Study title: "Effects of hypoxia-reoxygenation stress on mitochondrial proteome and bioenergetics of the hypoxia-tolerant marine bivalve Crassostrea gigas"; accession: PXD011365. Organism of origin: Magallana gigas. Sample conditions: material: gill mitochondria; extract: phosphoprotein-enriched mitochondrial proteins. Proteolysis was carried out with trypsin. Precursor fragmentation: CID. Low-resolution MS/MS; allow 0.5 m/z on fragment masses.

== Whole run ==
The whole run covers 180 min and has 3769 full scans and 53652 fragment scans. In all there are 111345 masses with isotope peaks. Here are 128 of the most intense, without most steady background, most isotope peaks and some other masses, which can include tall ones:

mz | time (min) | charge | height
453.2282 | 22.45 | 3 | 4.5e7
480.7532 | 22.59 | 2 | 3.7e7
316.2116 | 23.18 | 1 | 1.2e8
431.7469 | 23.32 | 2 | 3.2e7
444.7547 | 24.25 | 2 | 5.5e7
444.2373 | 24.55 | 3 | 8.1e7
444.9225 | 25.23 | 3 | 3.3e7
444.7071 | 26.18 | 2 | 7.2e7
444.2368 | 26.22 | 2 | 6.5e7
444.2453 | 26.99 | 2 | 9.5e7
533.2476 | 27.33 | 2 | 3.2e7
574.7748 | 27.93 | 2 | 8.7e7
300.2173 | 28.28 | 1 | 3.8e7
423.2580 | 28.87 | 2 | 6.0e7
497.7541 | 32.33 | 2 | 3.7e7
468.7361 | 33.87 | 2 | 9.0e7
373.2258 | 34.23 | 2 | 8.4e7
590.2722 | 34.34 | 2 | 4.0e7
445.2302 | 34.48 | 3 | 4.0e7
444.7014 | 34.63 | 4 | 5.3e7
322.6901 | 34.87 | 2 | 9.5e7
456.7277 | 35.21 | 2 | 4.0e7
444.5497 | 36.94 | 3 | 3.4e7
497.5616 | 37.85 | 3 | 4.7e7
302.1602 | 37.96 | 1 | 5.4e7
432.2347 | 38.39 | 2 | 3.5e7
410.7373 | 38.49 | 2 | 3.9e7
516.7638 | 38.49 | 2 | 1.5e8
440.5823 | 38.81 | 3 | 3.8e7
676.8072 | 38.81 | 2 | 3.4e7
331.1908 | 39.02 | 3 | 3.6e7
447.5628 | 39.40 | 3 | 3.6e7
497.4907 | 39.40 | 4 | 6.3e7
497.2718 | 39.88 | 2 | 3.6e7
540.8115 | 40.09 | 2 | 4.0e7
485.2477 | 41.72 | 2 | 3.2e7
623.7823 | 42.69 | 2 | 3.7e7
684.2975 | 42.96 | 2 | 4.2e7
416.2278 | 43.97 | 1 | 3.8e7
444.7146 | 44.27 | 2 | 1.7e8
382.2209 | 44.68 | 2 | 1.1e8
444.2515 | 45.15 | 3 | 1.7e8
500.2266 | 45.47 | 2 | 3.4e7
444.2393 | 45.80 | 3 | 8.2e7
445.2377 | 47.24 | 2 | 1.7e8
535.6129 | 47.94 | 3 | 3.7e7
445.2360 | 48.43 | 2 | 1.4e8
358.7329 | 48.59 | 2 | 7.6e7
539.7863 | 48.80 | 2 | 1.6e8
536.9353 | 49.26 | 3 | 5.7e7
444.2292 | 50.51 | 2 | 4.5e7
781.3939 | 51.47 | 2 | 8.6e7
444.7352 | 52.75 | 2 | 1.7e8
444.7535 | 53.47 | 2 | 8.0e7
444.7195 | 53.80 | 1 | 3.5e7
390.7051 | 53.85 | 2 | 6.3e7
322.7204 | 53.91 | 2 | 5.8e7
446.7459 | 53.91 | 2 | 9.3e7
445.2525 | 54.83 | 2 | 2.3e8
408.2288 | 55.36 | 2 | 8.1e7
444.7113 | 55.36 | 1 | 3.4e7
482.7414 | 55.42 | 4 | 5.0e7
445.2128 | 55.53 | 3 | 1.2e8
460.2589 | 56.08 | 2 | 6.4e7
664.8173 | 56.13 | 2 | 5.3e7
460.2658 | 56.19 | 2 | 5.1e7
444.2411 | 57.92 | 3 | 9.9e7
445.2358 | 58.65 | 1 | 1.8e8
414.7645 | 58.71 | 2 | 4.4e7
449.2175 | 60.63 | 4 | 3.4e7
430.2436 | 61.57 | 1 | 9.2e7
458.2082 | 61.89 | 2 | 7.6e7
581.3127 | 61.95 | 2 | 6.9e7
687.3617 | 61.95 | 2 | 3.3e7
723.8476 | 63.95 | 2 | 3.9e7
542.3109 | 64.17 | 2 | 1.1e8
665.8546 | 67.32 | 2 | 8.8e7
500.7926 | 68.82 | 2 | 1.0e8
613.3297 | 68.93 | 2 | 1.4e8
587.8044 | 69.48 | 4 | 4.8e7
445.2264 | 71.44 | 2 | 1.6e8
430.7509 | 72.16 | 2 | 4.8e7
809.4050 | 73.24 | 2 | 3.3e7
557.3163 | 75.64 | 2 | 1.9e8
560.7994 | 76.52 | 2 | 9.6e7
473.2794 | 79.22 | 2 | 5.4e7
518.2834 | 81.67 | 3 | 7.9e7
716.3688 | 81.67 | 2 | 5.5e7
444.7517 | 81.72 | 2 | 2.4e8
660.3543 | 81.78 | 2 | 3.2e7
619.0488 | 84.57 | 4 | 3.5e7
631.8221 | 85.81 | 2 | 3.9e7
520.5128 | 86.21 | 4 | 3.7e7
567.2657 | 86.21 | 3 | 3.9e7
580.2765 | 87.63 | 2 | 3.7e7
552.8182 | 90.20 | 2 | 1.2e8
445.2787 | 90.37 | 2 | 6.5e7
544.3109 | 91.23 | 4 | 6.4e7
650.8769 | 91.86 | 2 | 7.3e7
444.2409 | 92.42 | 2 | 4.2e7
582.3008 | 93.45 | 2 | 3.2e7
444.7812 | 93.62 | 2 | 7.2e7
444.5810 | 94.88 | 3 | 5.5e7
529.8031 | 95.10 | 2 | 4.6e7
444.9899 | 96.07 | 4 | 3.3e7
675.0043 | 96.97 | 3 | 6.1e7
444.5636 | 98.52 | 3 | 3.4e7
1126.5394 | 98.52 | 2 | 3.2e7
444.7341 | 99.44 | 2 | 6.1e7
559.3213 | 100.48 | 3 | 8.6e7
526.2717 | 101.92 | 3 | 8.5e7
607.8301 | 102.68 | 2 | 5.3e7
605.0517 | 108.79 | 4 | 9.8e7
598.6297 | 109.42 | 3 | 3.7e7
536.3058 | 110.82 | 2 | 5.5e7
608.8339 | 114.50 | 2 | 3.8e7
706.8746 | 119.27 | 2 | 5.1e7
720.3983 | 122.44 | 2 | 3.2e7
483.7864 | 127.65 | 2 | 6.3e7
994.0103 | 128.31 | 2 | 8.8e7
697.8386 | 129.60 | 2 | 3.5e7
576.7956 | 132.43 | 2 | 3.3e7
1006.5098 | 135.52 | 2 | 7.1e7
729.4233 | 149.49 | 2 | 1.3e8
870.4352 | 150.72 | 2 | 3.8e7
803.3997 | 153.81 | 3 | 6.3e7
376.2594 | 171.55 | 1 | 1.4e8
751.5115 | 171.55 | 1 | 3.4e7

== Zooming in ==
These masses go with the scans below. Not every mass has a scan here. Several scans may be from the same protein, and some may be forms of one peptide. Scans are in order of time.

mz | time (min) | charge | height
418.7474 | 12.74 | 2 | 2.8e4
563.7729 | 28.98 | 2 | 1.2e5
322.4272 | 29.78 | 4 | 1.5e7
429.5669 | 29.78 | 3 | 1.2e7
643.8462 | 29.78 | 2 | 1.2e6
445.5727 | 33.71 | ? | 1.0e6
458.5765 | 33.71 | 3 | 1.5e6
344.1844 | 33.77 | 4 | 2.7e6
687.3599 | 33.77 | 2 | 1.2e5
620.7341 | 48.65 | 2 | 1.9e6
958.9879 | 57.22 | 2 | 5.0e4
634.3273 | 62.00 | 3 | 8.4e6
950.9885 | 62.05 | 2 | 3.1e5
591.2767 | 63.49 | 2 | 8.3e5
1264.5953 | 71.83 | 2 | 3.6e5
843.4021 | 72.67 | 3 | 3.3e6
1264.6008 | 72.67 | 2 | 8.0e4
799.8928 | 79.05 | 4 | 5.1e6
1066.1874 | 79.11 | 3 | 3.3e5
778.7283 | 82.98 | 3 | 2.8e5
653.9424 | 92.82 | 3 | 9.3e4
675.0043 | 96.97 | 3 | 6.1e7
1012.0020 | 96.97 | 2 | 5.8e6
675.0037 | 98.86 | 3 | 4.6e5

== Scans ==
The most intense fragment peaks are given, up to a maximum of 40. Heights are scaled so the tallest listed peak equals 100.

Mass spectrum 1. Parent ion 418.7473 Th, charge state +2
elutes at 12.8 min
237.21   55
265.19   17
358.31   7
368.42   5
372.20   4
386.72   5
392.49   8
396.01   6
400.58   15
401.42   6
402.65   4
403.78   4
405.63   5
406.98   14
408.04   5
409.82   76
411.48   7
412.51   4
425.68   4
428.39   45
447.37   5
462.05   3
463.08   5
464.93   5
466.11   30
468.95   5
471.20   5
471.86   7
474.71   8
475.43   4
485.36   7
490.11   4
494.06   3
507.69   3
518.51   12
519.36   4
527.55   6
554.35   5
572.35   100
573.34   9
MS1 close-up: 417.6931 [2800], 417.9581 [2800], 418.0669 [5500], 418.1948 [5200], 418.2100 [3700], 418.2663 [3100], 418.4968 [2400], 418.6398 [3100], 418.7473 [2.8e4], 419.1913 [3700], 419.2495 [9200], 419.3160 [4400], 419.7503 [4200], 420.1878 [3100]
Explained peaks: 372.20 = y3 | 485.36 = y4 | 572.35 = y5 | 265.19 = b2 | 554.35 = y5-H2O | 237.21 = a2 | 409.82 = precursor-H2O 2+ | 573.34 = y5 isotope
Rank 1: TYSIKPK
Reliability: high, 90%
Could also be: n/a
Source protein: NIPSNAP domain-containing protein (A0A8W8MUR6, Magallana gigas)

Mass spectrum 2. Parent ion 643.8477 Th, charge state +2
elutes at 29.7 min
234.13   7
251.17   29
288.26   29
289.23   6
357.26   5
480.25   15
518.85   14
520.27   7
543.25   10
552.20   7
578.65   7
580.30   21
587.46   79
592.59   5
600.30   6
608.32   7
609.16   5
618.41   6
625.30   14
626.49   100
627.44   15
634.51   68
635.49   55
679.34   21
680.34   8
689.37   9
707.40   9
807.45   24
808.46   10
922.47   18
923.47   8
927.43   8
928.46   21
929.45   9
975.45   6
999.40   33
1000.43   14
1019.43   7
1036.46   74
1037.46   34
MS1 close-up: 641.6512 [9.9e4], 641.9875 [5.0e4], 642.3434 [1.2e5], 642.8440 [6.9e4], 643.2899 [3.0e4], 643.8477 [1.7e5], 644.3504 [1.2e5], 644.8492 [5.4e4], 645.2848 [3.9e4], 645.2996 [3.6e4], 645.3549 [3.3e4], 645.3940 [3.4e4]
Explained peaks: 288.26 = y2 | 580.30 = y4 | 679.34 = y5 | 807.45 = y6 | 922.47 = y7 | 1036.46 = y8 | 518.85 = y8 2+ | 587.46 = y9 2+ | 251.17 = b2 | 480.25 = b4 | 608.32 = b5 | 707.40 = b6 | 999.40 = b8 | 1019.43 = y8-NH3 | 234.13 = b2-NH3 | 689.37 = b6-H2O | 634.51 = precursor-H2O 2+ | 680.34 = y5 isotope | 808.46 = y6 isotope | 923.47 = y7 isotope | 1000.43 = b8 isotope | 1037.46 = y8 isotope
Rank 1: LHNDKVYELR
Reliability: very high, 99%
Could also be: n/a
Source protein: NIPSNAP domain-containing protein (A0A8W8MUR6, Magallana gigas)

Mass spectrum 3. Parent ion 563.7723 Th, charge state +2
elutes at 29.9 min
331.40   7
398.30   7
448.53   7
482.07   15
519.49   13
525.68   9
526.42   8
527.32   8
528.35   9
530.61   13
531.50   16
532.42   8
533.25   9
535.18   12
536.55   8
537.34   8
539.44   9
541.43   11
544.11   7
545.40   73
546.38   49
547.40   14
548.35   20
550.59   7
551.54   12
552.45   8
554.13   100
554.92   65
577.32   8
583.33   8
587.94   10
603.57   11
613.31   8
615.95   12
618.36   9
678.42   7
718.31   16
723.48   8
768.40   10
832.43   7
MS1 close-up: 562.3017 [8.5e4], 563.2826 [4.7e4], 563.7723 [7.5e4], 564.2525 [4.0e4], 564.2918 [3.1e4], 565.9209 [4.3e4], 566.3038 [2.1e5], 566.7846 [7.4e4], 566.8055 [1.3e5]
Explained peaks: none
Rank 1: unassigned

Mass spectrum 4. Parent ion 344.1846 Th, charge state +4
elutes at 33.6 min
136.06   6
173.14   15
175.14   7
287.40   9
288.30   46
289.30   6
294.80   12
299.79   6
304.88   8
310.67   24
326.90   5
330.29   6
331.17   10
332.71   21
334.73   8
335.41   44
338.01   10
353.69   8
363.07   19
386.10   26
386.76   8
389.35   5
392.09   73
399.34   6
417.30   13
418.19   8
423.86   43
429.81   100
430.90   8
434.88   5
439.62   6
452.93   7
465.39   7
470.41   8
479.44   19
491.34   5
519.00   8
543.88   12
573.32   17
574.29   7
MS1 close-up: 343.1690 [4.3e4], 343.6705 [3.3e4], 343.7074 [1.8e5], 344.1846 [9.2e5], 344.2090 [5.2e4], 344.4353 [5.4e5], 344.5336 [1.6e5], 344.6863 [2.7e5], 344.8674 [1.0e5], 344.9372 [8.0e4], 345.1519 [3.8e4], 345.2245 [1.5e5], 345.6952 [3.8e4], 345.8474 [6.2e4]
Explained peaks: 175.14 = y1 | 288.30 = y2 | 417.30 = y3 | 519.00 = y8 2+ | 392.09 = y9 3+ | 429.81 = y10 3+ | 479.44 = b8 2+ | 543.88 = b9 2+ | 363.07 = b9 3+ | 399.34 = y3-H2O | 173.14 = a2 | 136.06 = immonium Y
Rank 1: SLHNDKVYELR
Reliability: very high, 99%
Could also be: n/a
Source protein: NIPSNAP domain-containing protein (A0A8W8MUR6, Magallana gigas)

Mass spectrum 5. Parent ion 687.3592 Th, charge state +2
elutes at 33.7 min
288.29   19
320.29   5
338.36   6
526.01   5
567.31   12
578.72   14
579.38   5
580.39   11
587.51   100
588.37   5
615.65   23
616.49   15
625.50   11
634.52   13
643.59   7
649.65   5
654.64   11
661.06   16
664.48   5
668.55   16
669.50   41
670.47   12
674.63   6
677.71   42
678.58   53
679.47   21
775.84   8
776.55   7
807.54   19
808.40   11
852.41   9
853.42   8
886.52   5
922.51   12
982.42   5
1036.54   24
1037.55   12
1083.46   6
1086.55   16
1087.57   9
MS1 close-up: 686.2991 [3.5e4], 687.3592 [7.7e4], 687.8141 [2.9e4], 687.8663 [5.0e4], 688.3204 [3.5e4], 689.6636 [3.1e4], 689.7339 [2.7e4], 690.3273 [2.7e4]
Compared with scan 2, this peptide measures about 87.02 Da heavier. The peaks in common include that scan's y2, y4, y5, y6, y7, y8 and y9 2+. Shifted by that mass: scan 2's b2 to 338.36 (b3 here), b4 to 567.31 (b5 here), b8 to 1086.55 (b9 here).
Explained peaks: 288.29 = y2 | 580.39 = y4 | 679.47 = y5 | 807.54 = y6 | 922.51 = y7 | 1036.54 = y8 | 587.51 = y9 2+ | 338.36 = b3 | 567.31 = b5 | 1086.55 = b9 | 320.29 = b3-H2O | 776.55 = b7-H2O | 678.58 = precursor-H2O 2+ | 808.40 = y6 isotope | 1037.55 = y8 isotope | 1087.57 = b9 isotope
Rank 1: SLHNDKVYELR
Reliability: very high, 99%
Could also be: n/a
Source protein: NIPSNAP domain-containing protein (A0A8W8MUR6, Magallana gigas)

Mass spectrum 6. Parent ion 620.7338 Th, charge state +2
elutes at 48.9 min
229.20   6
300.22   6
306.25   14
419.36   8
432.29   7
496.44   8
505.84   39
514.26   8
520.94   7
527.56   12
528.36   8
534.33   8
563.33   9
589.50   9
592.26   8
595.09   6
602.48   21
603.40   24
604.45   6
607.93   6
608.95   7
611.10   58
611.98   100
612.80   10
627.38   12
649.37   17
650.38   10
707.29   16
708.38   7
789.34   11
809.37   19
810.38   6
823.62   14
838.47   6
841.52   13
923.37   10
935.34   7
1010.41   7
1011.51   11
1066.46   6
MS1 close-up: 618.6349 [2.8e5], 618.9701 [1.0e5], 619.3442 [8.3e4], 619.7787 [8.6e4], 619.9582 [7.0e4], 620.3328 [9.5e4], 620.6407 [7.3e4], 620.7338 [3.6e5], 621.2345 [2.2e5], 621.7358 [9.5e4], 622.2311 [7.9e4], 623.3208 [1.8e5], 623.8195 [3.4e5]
Explained peaks: 306.25 = y2 | 419.36 = y3 | 534.33 = y4 | 649.37 = y5 | 809.37 = y6 | 923.37 = y7 | 1010.41 = y8 | 505.84 = y8 2+ | 563.33 = y9 2+ | 432.29 = b4 | 592.26 = b5 | 707.29 = b6 | 935.34 = b8 | 1066.46 = b9 | 300.22 = b3-H2O | 611.98 = precursor-H2O 2+ | 708.38 = b6 isotope | 810.38 = y6 isotope
Rank 1: DDSNC[Carbamidomethyl]DDIMR
Reliability: very high, 99%
Could also be: n/a
Source protein: Uncharacterized protein yfeX (CGI_10018053, K1RBF6, Magallana gigas)

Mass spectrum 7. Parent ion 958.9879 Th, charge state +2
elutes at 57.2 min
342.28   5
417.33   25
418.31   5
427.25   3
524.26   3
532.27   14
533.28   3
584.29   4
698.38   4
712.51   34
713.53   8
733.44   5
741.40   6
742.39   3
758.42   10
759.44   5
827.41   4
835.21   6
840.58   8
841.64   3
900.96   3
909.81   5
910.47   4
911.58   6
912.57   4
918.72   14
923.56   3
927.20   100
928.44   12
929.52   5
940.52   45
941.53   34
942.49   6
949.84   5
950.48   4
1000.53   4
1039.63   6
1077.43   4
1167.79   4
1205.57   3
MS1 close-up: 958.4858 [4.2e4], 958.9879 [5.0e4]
Explained peaks: 712.51 = y6 | 840.58 = y7 | 911.58 = y8 | 1039.63 = y9 | 1167.79 = y10 | 835.21 = y15 2+ | 1077.43 = b10 | 1205.57 = b11 | 733.44 = b7-NH3 | 713.53 = y6 isotope | 841.64 = y7 isotope | 912.57 = y8 isotope
Rank 1: M[Oxidation]TGGNSWQQAKPVEIVR
Reliability: high, 90%
Could also be: n/a
Source protein: Uncharacterized protein yfeX (CGI_10018053, K1RBF6, Magallana gigas)

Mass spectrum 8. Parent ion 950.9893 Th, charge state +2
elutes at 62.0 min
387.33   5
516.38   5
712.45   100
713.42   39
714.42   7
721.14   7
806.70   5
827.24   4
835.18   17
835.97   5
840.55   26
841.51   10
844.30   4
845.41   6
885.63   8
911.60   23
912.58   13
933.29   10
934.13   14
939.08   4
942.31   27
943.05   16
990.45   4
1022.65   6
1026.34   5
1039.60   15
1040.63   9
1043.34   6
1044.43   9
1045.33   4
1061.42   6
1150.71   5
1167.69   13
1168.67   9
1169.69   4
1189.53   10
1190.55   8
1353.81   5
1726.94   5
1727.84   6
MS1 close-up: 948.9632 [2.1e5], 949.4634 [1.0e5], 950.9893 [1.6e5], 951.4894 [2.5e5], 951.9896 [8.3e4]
Against scan 7, the neutral mass is about 16.00 Da lighter. The peaks in common include scan 7's y6, y7, y8, y9, y10 and y15 2+. Shifted by that mass: that scan's b10 to 1061.42, b11 to 1189.53.
Explained peaks: 387.33 = y3 | 516.38 = y4 | 712.45 = y6 | 840.55 = y7 | 911.60 = y8 | 1039.60 = y9 | 1167.69 = y10 | 1353.81 = y11 | 721.14 = y12 2+ | 806.70 = y14 2+ | 835.18 = y15 2+ | 885.63 = y16 2+ | 990.45 = b9 | 1061.42 = b10 | 1189.53 = b11 | 1726.94 = b16 | 1022.65 = y9-NH3 | 1150.71 = y10-NH3 | 844.30 = b8-H2O | 845.41 = b8-NH3 | 1043.34 = b10-H2O | 1044.43 = b10-NH3 | 942.31 = precursor-H2O 2+ | 713.42 = y6 isotope | 841.51 = y7 isotope | 912.58 = y8 isotope | 1040.63 = y9 isotope | 1045.33 = b10-NH3 isotope | 1168.67 = y10 isotope | 1190.55 = b11 isotope | 1727.84 = b16 isotope
Rank 1: MTGGNSWQQAKPVEIVR
Reliability: very high, 99%
Could also be: n/a
Source protein: Uncharacterized protein yfeX (CGI_10018053, K1RBF6, Magallana gigas)

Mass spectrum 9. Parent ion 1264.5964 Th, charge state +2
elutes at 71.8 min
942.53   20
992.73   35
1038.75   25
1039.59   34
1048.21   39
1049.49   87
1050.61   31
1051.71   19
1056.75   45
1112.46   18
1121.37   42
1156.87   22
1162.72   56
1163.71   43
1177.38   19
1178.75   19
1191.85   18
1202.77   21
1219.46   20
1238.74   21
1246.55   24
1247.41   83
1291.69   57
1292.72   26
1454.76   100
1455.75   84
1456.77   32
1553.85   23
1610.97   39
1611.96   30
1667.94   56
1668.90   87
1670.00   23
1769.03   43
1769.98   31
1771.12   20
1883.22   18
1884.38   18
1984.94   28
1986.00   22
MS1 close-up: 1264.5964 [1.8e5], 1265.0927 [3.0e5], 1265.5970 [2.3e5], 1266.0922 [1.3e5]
Explained peaks: 1049.49 = y8 | 1162.72 = y9 | 1291.69 = y10 | 1454.76 = y11 | 1553.85 = y12 | 1610.97 = y13 | 1667.94 = y14 | 1769.03 = y15 | 992.73 = y17 2+ | 1056.75 = y18 2+ | 1121.37 = y19 2+ | 1191.85 = b21 2+ | 1050.61 = y8 isotope | 1163.71 = y9 isotope | 1292.72 = y10 isotope | 1455.75 = y11 isotope | 1611.96 = y13 isotope | 1769.98 = y15 isotope
Rank 1: SSLEQTNTGGVYEIC[Carbamidomethyl]C[Propionamide]TEKPLK
Reliability: moderate, 70%
Could also be: n/a
Source protein: NIPSNAP domain-containing protein (A0A8W8MUR6, Magallana gigas), if the peptide is right

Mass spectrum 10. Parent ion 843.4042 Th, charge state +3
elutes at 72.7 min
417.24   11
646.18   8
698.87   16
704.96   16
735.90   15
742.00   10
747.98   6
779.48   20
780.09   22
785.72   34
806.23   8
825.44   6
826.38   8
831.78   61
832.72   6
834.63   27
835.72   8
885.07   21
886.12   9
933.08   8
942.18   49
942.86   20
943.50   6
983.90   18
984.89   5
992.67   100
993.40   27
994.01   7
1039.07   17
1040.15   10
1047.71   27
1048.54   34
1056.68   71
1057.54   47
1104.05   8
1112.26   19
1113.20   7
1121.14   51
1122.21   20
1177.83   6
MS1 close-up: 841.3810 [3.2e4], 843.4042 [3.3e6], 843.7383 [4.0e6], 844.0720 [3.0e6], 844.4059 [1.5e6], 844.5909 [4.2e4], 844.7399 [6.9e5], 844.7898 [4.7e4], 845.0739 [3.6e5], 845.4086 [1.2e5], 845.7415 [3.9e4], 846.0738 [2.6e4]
Explained peaks: 806.23 = y13 2+ | 834.63 = y14 2+ | 885.07 = y15 2+ | 942.18 = y16 2+ | 992.67 = y17 2+ | 1056.68 = y18 2+ | 704.96 = y18 3+ | 1121.14 = y19 2+ | 1177.83 = y20 2+ | 785.72 = y20 3+ | 417.24 = b4 | 646.18 = b6 | 825.44 = y14-H2O 2+ | 933.08 = y16-H2O 2+ | 1047.71 = y18-H2O 2+ | 1112.26 = y19-H2O 2+
Rank 1: SSLEQTNTGGVYE[Methyl]IC[Carbamidomethyl]C[Carbamidomethyl]TEKPLK
Reliability: very low, 15%
Could also be: SSLEQTNTGGVYEIC[Carbamidomethyl]C[Carbamidomethyl]TE[Methyl]KPLK (very low, 15%)
Localization is not certain.
Source protein: NIPSNAP domain-containing protein (A0A8W8MUR6, Magallana gigas), if the peptide is right

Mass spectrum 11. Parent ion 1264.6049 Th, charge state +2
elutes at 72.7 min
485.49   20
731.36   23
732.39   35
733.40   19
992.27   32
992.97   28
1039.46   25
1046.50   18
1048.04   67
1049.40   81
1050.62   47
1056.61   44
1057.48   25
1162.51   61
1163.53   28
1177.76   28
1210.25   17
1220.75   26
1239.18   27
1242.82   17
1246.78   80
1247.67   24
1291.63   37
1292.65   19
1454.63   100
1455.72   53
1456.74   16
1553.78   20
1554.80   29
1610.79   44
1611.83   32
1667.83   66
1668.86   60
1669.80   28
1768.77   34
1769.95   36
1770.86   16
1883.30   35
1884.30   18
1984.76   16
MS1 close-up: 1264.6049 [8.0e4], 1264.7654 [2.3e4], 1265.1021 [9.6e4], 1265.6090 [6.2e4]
Explained peaks: 485.49 = y4 | 1049.40 = y8 | 1162.51 = y9 | 1291.63 = y10 | 1454.63 = y11 | 1553.78 = y12 | 1610.79 = y13 | 1667.83 = y14 | 1768.77 = y15 | 992.27 = y17 2+ | 1056.61 = y18 2+ | 1177.76 = y20 2+ | 1046.50 = a11 | 1163.53 = y9 isotope | 1292.65 = y10 isotope | 1455.72 = y11 isotope | 1611.83 = y13 isotope | 1668.86 = y14 isotope | 1769.95 = y15 isotope
Rank 1: SSLEQTNTGGVYEIC[Propionamide]C[Carbamidomethyl]TEKPLK
Reliability: moderate, 70%
Could also be: n/a
Source protein: NIPSNAP domain-containing protein (A0A8W8MUR6, Magallana gigas), if the peptide is right

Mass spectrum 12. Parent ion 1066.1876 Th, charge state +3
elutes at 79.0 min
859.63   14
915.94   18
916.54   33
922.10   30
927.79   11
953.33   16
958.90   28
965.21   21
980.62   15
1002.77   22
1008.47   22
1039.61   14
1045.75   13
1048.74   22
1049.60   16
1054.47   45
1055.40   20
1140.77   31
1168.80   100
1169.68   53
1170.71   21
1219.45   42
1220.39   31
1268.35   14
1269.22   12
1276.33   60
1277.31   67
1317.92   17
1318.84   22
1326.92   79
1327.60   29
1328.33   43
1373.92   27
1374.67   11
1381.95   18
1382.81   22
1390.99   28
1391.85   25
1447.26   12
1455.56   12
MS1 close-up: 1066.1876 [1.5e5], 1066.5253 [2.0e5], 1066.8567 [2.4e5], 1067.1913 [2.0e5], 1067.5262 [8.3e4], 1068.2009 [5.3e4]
Explained peaks: 1039.61 = y9 | 859.63 = y14 2+ | 915.94 = y15 2+ | 980.62 = y16 2+ | 1168.80 = y20 2+ | 1219.45 = y21 2+ | 1276.33 = y22 2+ | 1326.92 = y23 2+ | 1390.99 = y24 2+ | 927.79 = y24 3+ | 1455.56 = y25 2+ | 1008.47 = y26 3+
Rank 1: SSLEQTNTGGVYEIC[Carbamidomethyl]C[Carbamidomethyl]TEKPLKELPNTK
Reliability: high, 90%
Could also be: n/a
Source protein: NIPSNAP domain-containing protein (A0A8W8MUR6, Magallana gigas)

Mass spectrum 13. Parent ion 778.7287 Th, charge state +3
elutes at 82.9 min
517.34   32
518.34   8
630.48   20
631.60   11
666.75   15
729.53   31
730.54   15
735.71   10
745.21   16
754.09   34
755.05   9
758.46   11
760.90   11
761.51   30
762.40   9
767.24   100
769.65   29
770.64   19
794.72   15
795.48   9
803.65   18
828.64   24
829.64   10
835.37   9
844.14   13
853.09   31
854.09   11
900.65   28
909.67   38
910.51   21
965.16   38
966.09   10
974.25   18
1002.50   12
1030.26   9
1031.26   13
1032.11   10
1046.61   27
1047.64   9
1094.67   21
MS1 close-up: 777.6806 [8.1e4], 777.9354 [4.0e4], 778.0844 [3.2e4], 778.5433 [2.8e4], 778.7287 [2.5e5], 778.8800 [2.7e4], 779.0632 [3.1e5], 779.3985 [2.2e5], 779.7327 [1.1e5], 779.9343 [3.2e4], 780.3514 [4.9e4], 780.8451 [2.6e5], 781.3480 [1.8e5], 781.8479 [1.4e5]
Explained peaks: 517.34 = y4 | 630.48 = y5 | 729.53 = y6 | 828.64 = y7 | 1002.50 = b10 | 754.09 = b15 2+ | 853.09 = b17 2+ | 909.67 = b18 2+ | 974.25 = b19 2+ | 1094.67 = b21 2+ | 844.14 = b17-H2O 2+ | 900.65 = b18-H2O 2+ | 965.16 = b19-H2O 2+ | 803.65 = b16 2+ or y14-H2O 2+ | 518.34 = y4 isotope | 730.54 = y6 isotope | 829.64 = y7 isotope
Rank 1: AIGHSSASYQTGTNMVVLELQK
Reliability: very high, 99%
Could also be: n/a
Source protein: C1q domain-containing protein (A0A8W8JAD1, Magallana gigas)

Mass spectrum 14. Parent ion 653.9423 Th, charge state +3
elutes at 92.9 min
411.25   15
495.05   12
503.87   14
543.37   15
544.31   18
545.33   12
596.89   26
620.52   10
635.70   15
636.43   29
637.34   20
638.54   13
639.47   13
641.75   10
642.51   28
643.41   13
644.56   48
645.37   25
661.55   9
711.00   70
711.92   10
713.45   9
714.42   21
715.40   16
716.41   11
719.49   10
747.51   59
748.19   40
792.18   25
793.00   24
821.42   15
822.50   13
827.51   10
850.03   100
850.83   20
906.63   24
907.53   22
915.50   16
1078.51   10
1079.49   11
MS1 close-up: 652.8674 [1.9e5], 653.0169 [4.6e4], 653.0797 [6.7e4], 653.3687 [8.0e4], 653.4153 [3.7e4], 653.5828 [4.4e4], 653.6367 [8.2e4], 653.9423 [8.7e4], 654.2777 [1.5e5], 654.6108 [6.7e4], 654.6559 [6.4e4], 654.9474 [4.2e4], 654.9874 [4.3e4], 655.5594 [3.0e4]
Explained peaks: 719.49 = y5 | 503.87 = y8 2+ | 596.89 = y9 2+ | 661.55 = y10 2+ | 711.00 = y11 2+ | 850.03 = y13 2+ | 639.47 = b5
Rank 1: FNDYVEWTDAHEYDR
Reliability: very high, 99%
Could also be: n/a
Source protein: Phosphatase and actin regulator 1 (CGI_10024847, K1QQU6, Magallana gigas)

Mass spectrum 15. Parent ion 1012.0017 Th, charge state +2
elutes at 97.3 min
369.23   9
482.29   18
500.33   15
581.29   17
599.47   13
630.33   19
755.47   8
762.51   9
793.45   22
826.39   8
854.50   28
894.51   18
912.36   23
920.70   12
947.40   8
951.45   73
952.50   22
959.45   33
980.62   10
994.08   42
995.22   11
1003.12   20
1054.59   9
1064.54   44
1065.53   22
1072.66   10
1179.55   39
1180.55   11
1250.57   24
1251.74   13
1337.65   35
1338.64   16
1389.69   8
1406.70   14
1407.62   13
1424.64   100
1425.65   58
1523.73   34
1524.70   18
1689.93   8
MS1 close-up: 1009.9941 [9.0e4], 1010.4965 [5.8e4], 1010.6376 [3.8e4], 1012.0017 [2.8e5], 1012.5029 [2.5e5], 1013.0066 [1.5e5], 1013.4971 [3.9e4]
Explained peaks: 630.33 = y6 | 793.45 = y7 | 894.51 = y8 | 951.45 = y9 | 1064.54 = y10 | 1179.55 = y11 | 1250.57 = y12 | 1337.65 = y13 | 1424.64 = y14 | 1523.73 = y15 | 762.51 = y15 2+ | 854.50 = y17 2+ | 500.33 = b5 | 599.47 = b6 | 959.45 = b10 | 1072.66 = b11 | 1406.70 = y14-H2O | 1689.93 = y17-H2O | 369.23 = b4-H2O | 482.29 = b5-H2O | 581.29 = b6-H2O | 755.47 = b8-H2O | 826.39 = b9-H2O | 1054.59 = b11-H2O | 1003.12 = precursor-H2O 2+ | 952.50 = y9 isotope | 1065.53 = y10 isotope | 1180.55 = y11 isotope | 1251.74 = y12 isotope | 1338.64 = y13 isotope | 1425.65 = y14 isotope | 1524.70 = y15 isotope
Rank 1: SLDALVSSADLGTYGTHSTK
Reliability: very high, 99%
Could also be: n/a
Source protein: NIPSNAP domain-containing protein (A0A8W8MUR6, Magallana gigas)

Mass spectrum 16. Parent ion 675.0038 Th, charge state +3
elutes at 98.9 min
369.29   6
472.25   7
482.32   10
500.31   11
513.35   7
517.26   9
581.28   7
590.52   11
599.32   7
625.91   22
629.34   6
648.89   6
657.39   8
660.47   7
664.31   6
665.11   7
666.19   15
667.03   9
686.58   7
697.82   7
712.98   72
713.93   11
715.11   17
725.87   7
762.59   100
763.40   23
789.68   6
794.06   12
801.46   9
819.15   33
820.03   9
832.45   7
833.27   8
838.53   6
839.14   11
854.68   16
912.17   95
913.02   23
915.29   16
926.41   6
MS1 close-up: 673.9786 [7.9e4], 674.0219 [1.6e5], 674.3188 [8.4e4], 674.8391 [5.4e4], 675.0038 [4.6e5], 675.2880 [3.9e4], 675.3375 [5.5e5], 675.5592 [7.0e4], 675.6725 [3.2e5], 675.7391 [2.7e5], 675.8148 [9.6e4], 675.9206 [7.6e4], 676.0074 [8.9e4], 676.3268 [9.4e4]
The same neutral mass as scan 15, in a different charge state, but 2 min later. The peaks in common include scan 15's b5, b6, y15 2+ and y17 2+.
Explained peaks: 472.25 = y4 | 590.52 = y11 2+ | 625.91 = y12 2+ | 712.98 = y14 2+ | 762.59 = y15 2+ | 819.15 = y16 2+ | 854.68 = y17 2+ | 912.17 = y18 2+ | 500.31 = b5 | 599.32 = b6 | 725.87 = b15 2+ | 369.29 = b4-H2O | 482.32 = b5-H2O
Rank 1: SLDALVSSADLGTYGTHSTK
Reliability: high, 90%
Could also be: n/a
Source protein: NIPSNAP domain-containing protein (A0A8W8MUR6, Magallana gigas)

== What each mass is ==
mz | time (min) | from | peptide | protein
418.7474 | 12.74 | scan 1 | TYSIKPK | NIPSNAP domain-containing protein (A0A8W8MUR6)
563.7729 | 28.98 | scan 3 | unknown | -
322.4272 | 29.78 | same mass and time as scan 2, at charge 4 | LHNDKVYELR | NIPSNAP domain-containing protein (A0A8W8MUR6)
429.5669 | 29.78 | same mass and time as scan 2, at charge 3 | LHNDKVYELR | NIPSNAP domain-containing protein (A0A8W8MUR6)
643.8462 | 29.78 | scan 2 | LHNDKVYELR | NIPSNAP domain-containing protein (A0A8W8MUR6)
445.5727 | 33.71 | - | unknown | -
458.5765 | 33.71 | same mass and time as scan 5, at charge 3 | SLHNDKVYELR | NIPSNAP domain-containing protein (A0A8W8MUR6)
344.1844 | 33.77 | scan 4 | SLHNDKVYELR | NIPSNAP domain-containing protein (A0A8W8MUR6)
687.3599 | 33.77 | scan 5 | SLHNDKVYELR | NIPSNAP domain-containing protein (A0A8W8MUR6)
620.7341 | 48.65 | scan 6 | DDSNC[Carbamidomethyl]DDIMR | Uncharacterized protein yfeX (K1RBF6)
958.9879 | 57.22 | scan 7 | M[Oxidation]TGGNSWQQAKPVEIVR | Uncharacterized protein yfeX (K1RBF6)
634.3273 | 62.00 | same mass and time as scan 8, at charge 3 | MTGGNSWQQAKPVEIVR | Uncharacterized protein yfeX (K1RBF6)
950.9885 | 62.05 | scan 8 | MTGGNSWQQAKPVEIVR | Uncharacterized protein yfeX (K1RBF6)
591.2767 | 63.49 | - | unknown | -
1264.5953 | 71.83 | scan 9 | SSLEQTNTGGVYEIC[Carbamidomethyl]C[Propionamide]TEKPLK (uncertain) | NIPSNAP domain-containing protein (A0A8W8MUR6), if the peptide is right
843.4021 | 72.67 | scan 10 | SSLEQTNTGGVYE[Methyl]IC[Carbamidomethyl]C[Carbamidomethyl]TEKPLK (only a guess) | NIPSNAP domain-containing protein (A0A8W8MUR6), if the peptide is right
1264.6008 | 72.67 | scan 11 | SSLEQTNTGGVYEIC[Propionamide]C[Carbamidomethyl]TEKPLK (uncertain) | NIPSNAP domain-containing protein (A0A8W8MUR6), if the peptide is right
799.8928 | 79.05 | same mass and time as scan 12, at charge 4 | SSLEQTNTGGVYEIC[Carbamidomethyl]C[Carbamidomethyl]TEKPLKELPNTK | NIPSNAP domain-containing protein (A0A8W8MUR6)
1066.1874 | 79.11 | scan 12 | SSLEQTNTGGVYEIC[Carbamidomethyl]C[Carbamidomethyl]TEKPLKELPNTK | NIPSNAP domain-containing protein (A0A8W8MUR6)
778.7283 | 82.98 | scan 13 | AIGHSSASYQTGTNMVVLELQK | C1q domain-containing protein (A0A8W8JAD1)
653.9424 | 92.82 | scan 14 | FNDYVEWTDAHEYDR | Phosphatase and actin regulator 1 (K1QQU6)
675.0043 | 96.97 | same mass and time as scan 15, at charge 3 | SLDALVSSADLGTYGTHSTK | NIPSNAP domain-containing protein (A0A8W8MUR6)
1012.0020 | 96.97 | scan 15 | SLDALVSSADLGTYGTHSTK | NIPSNAP domain-containing protein (A0A8W8MUR6)
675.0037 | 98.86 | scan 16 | SLDALVSSADLGTYGTHSTK | NIPSNAP domain-containing protein (A0A8W8MUR6)

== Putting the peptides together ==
- Scans 1, 2, 4, 5, 12, 15 and 16: 5 peptides of NIPSNAP domain-containing protein (A0A8W8MUR6, Magallana gigas). These scans cover residues 26-43, 130-157 and 184-203 of its 216 residues. Scans 9, 10 and 11 may belong here too.
- Scans 6, 7 and 8: 2 peptides of Uncharacterized protein yfeX (CGI_10018053, K1RBF6, Magallana gigas). These scans cover residues 269-285 and 323-332 of its 354 residues.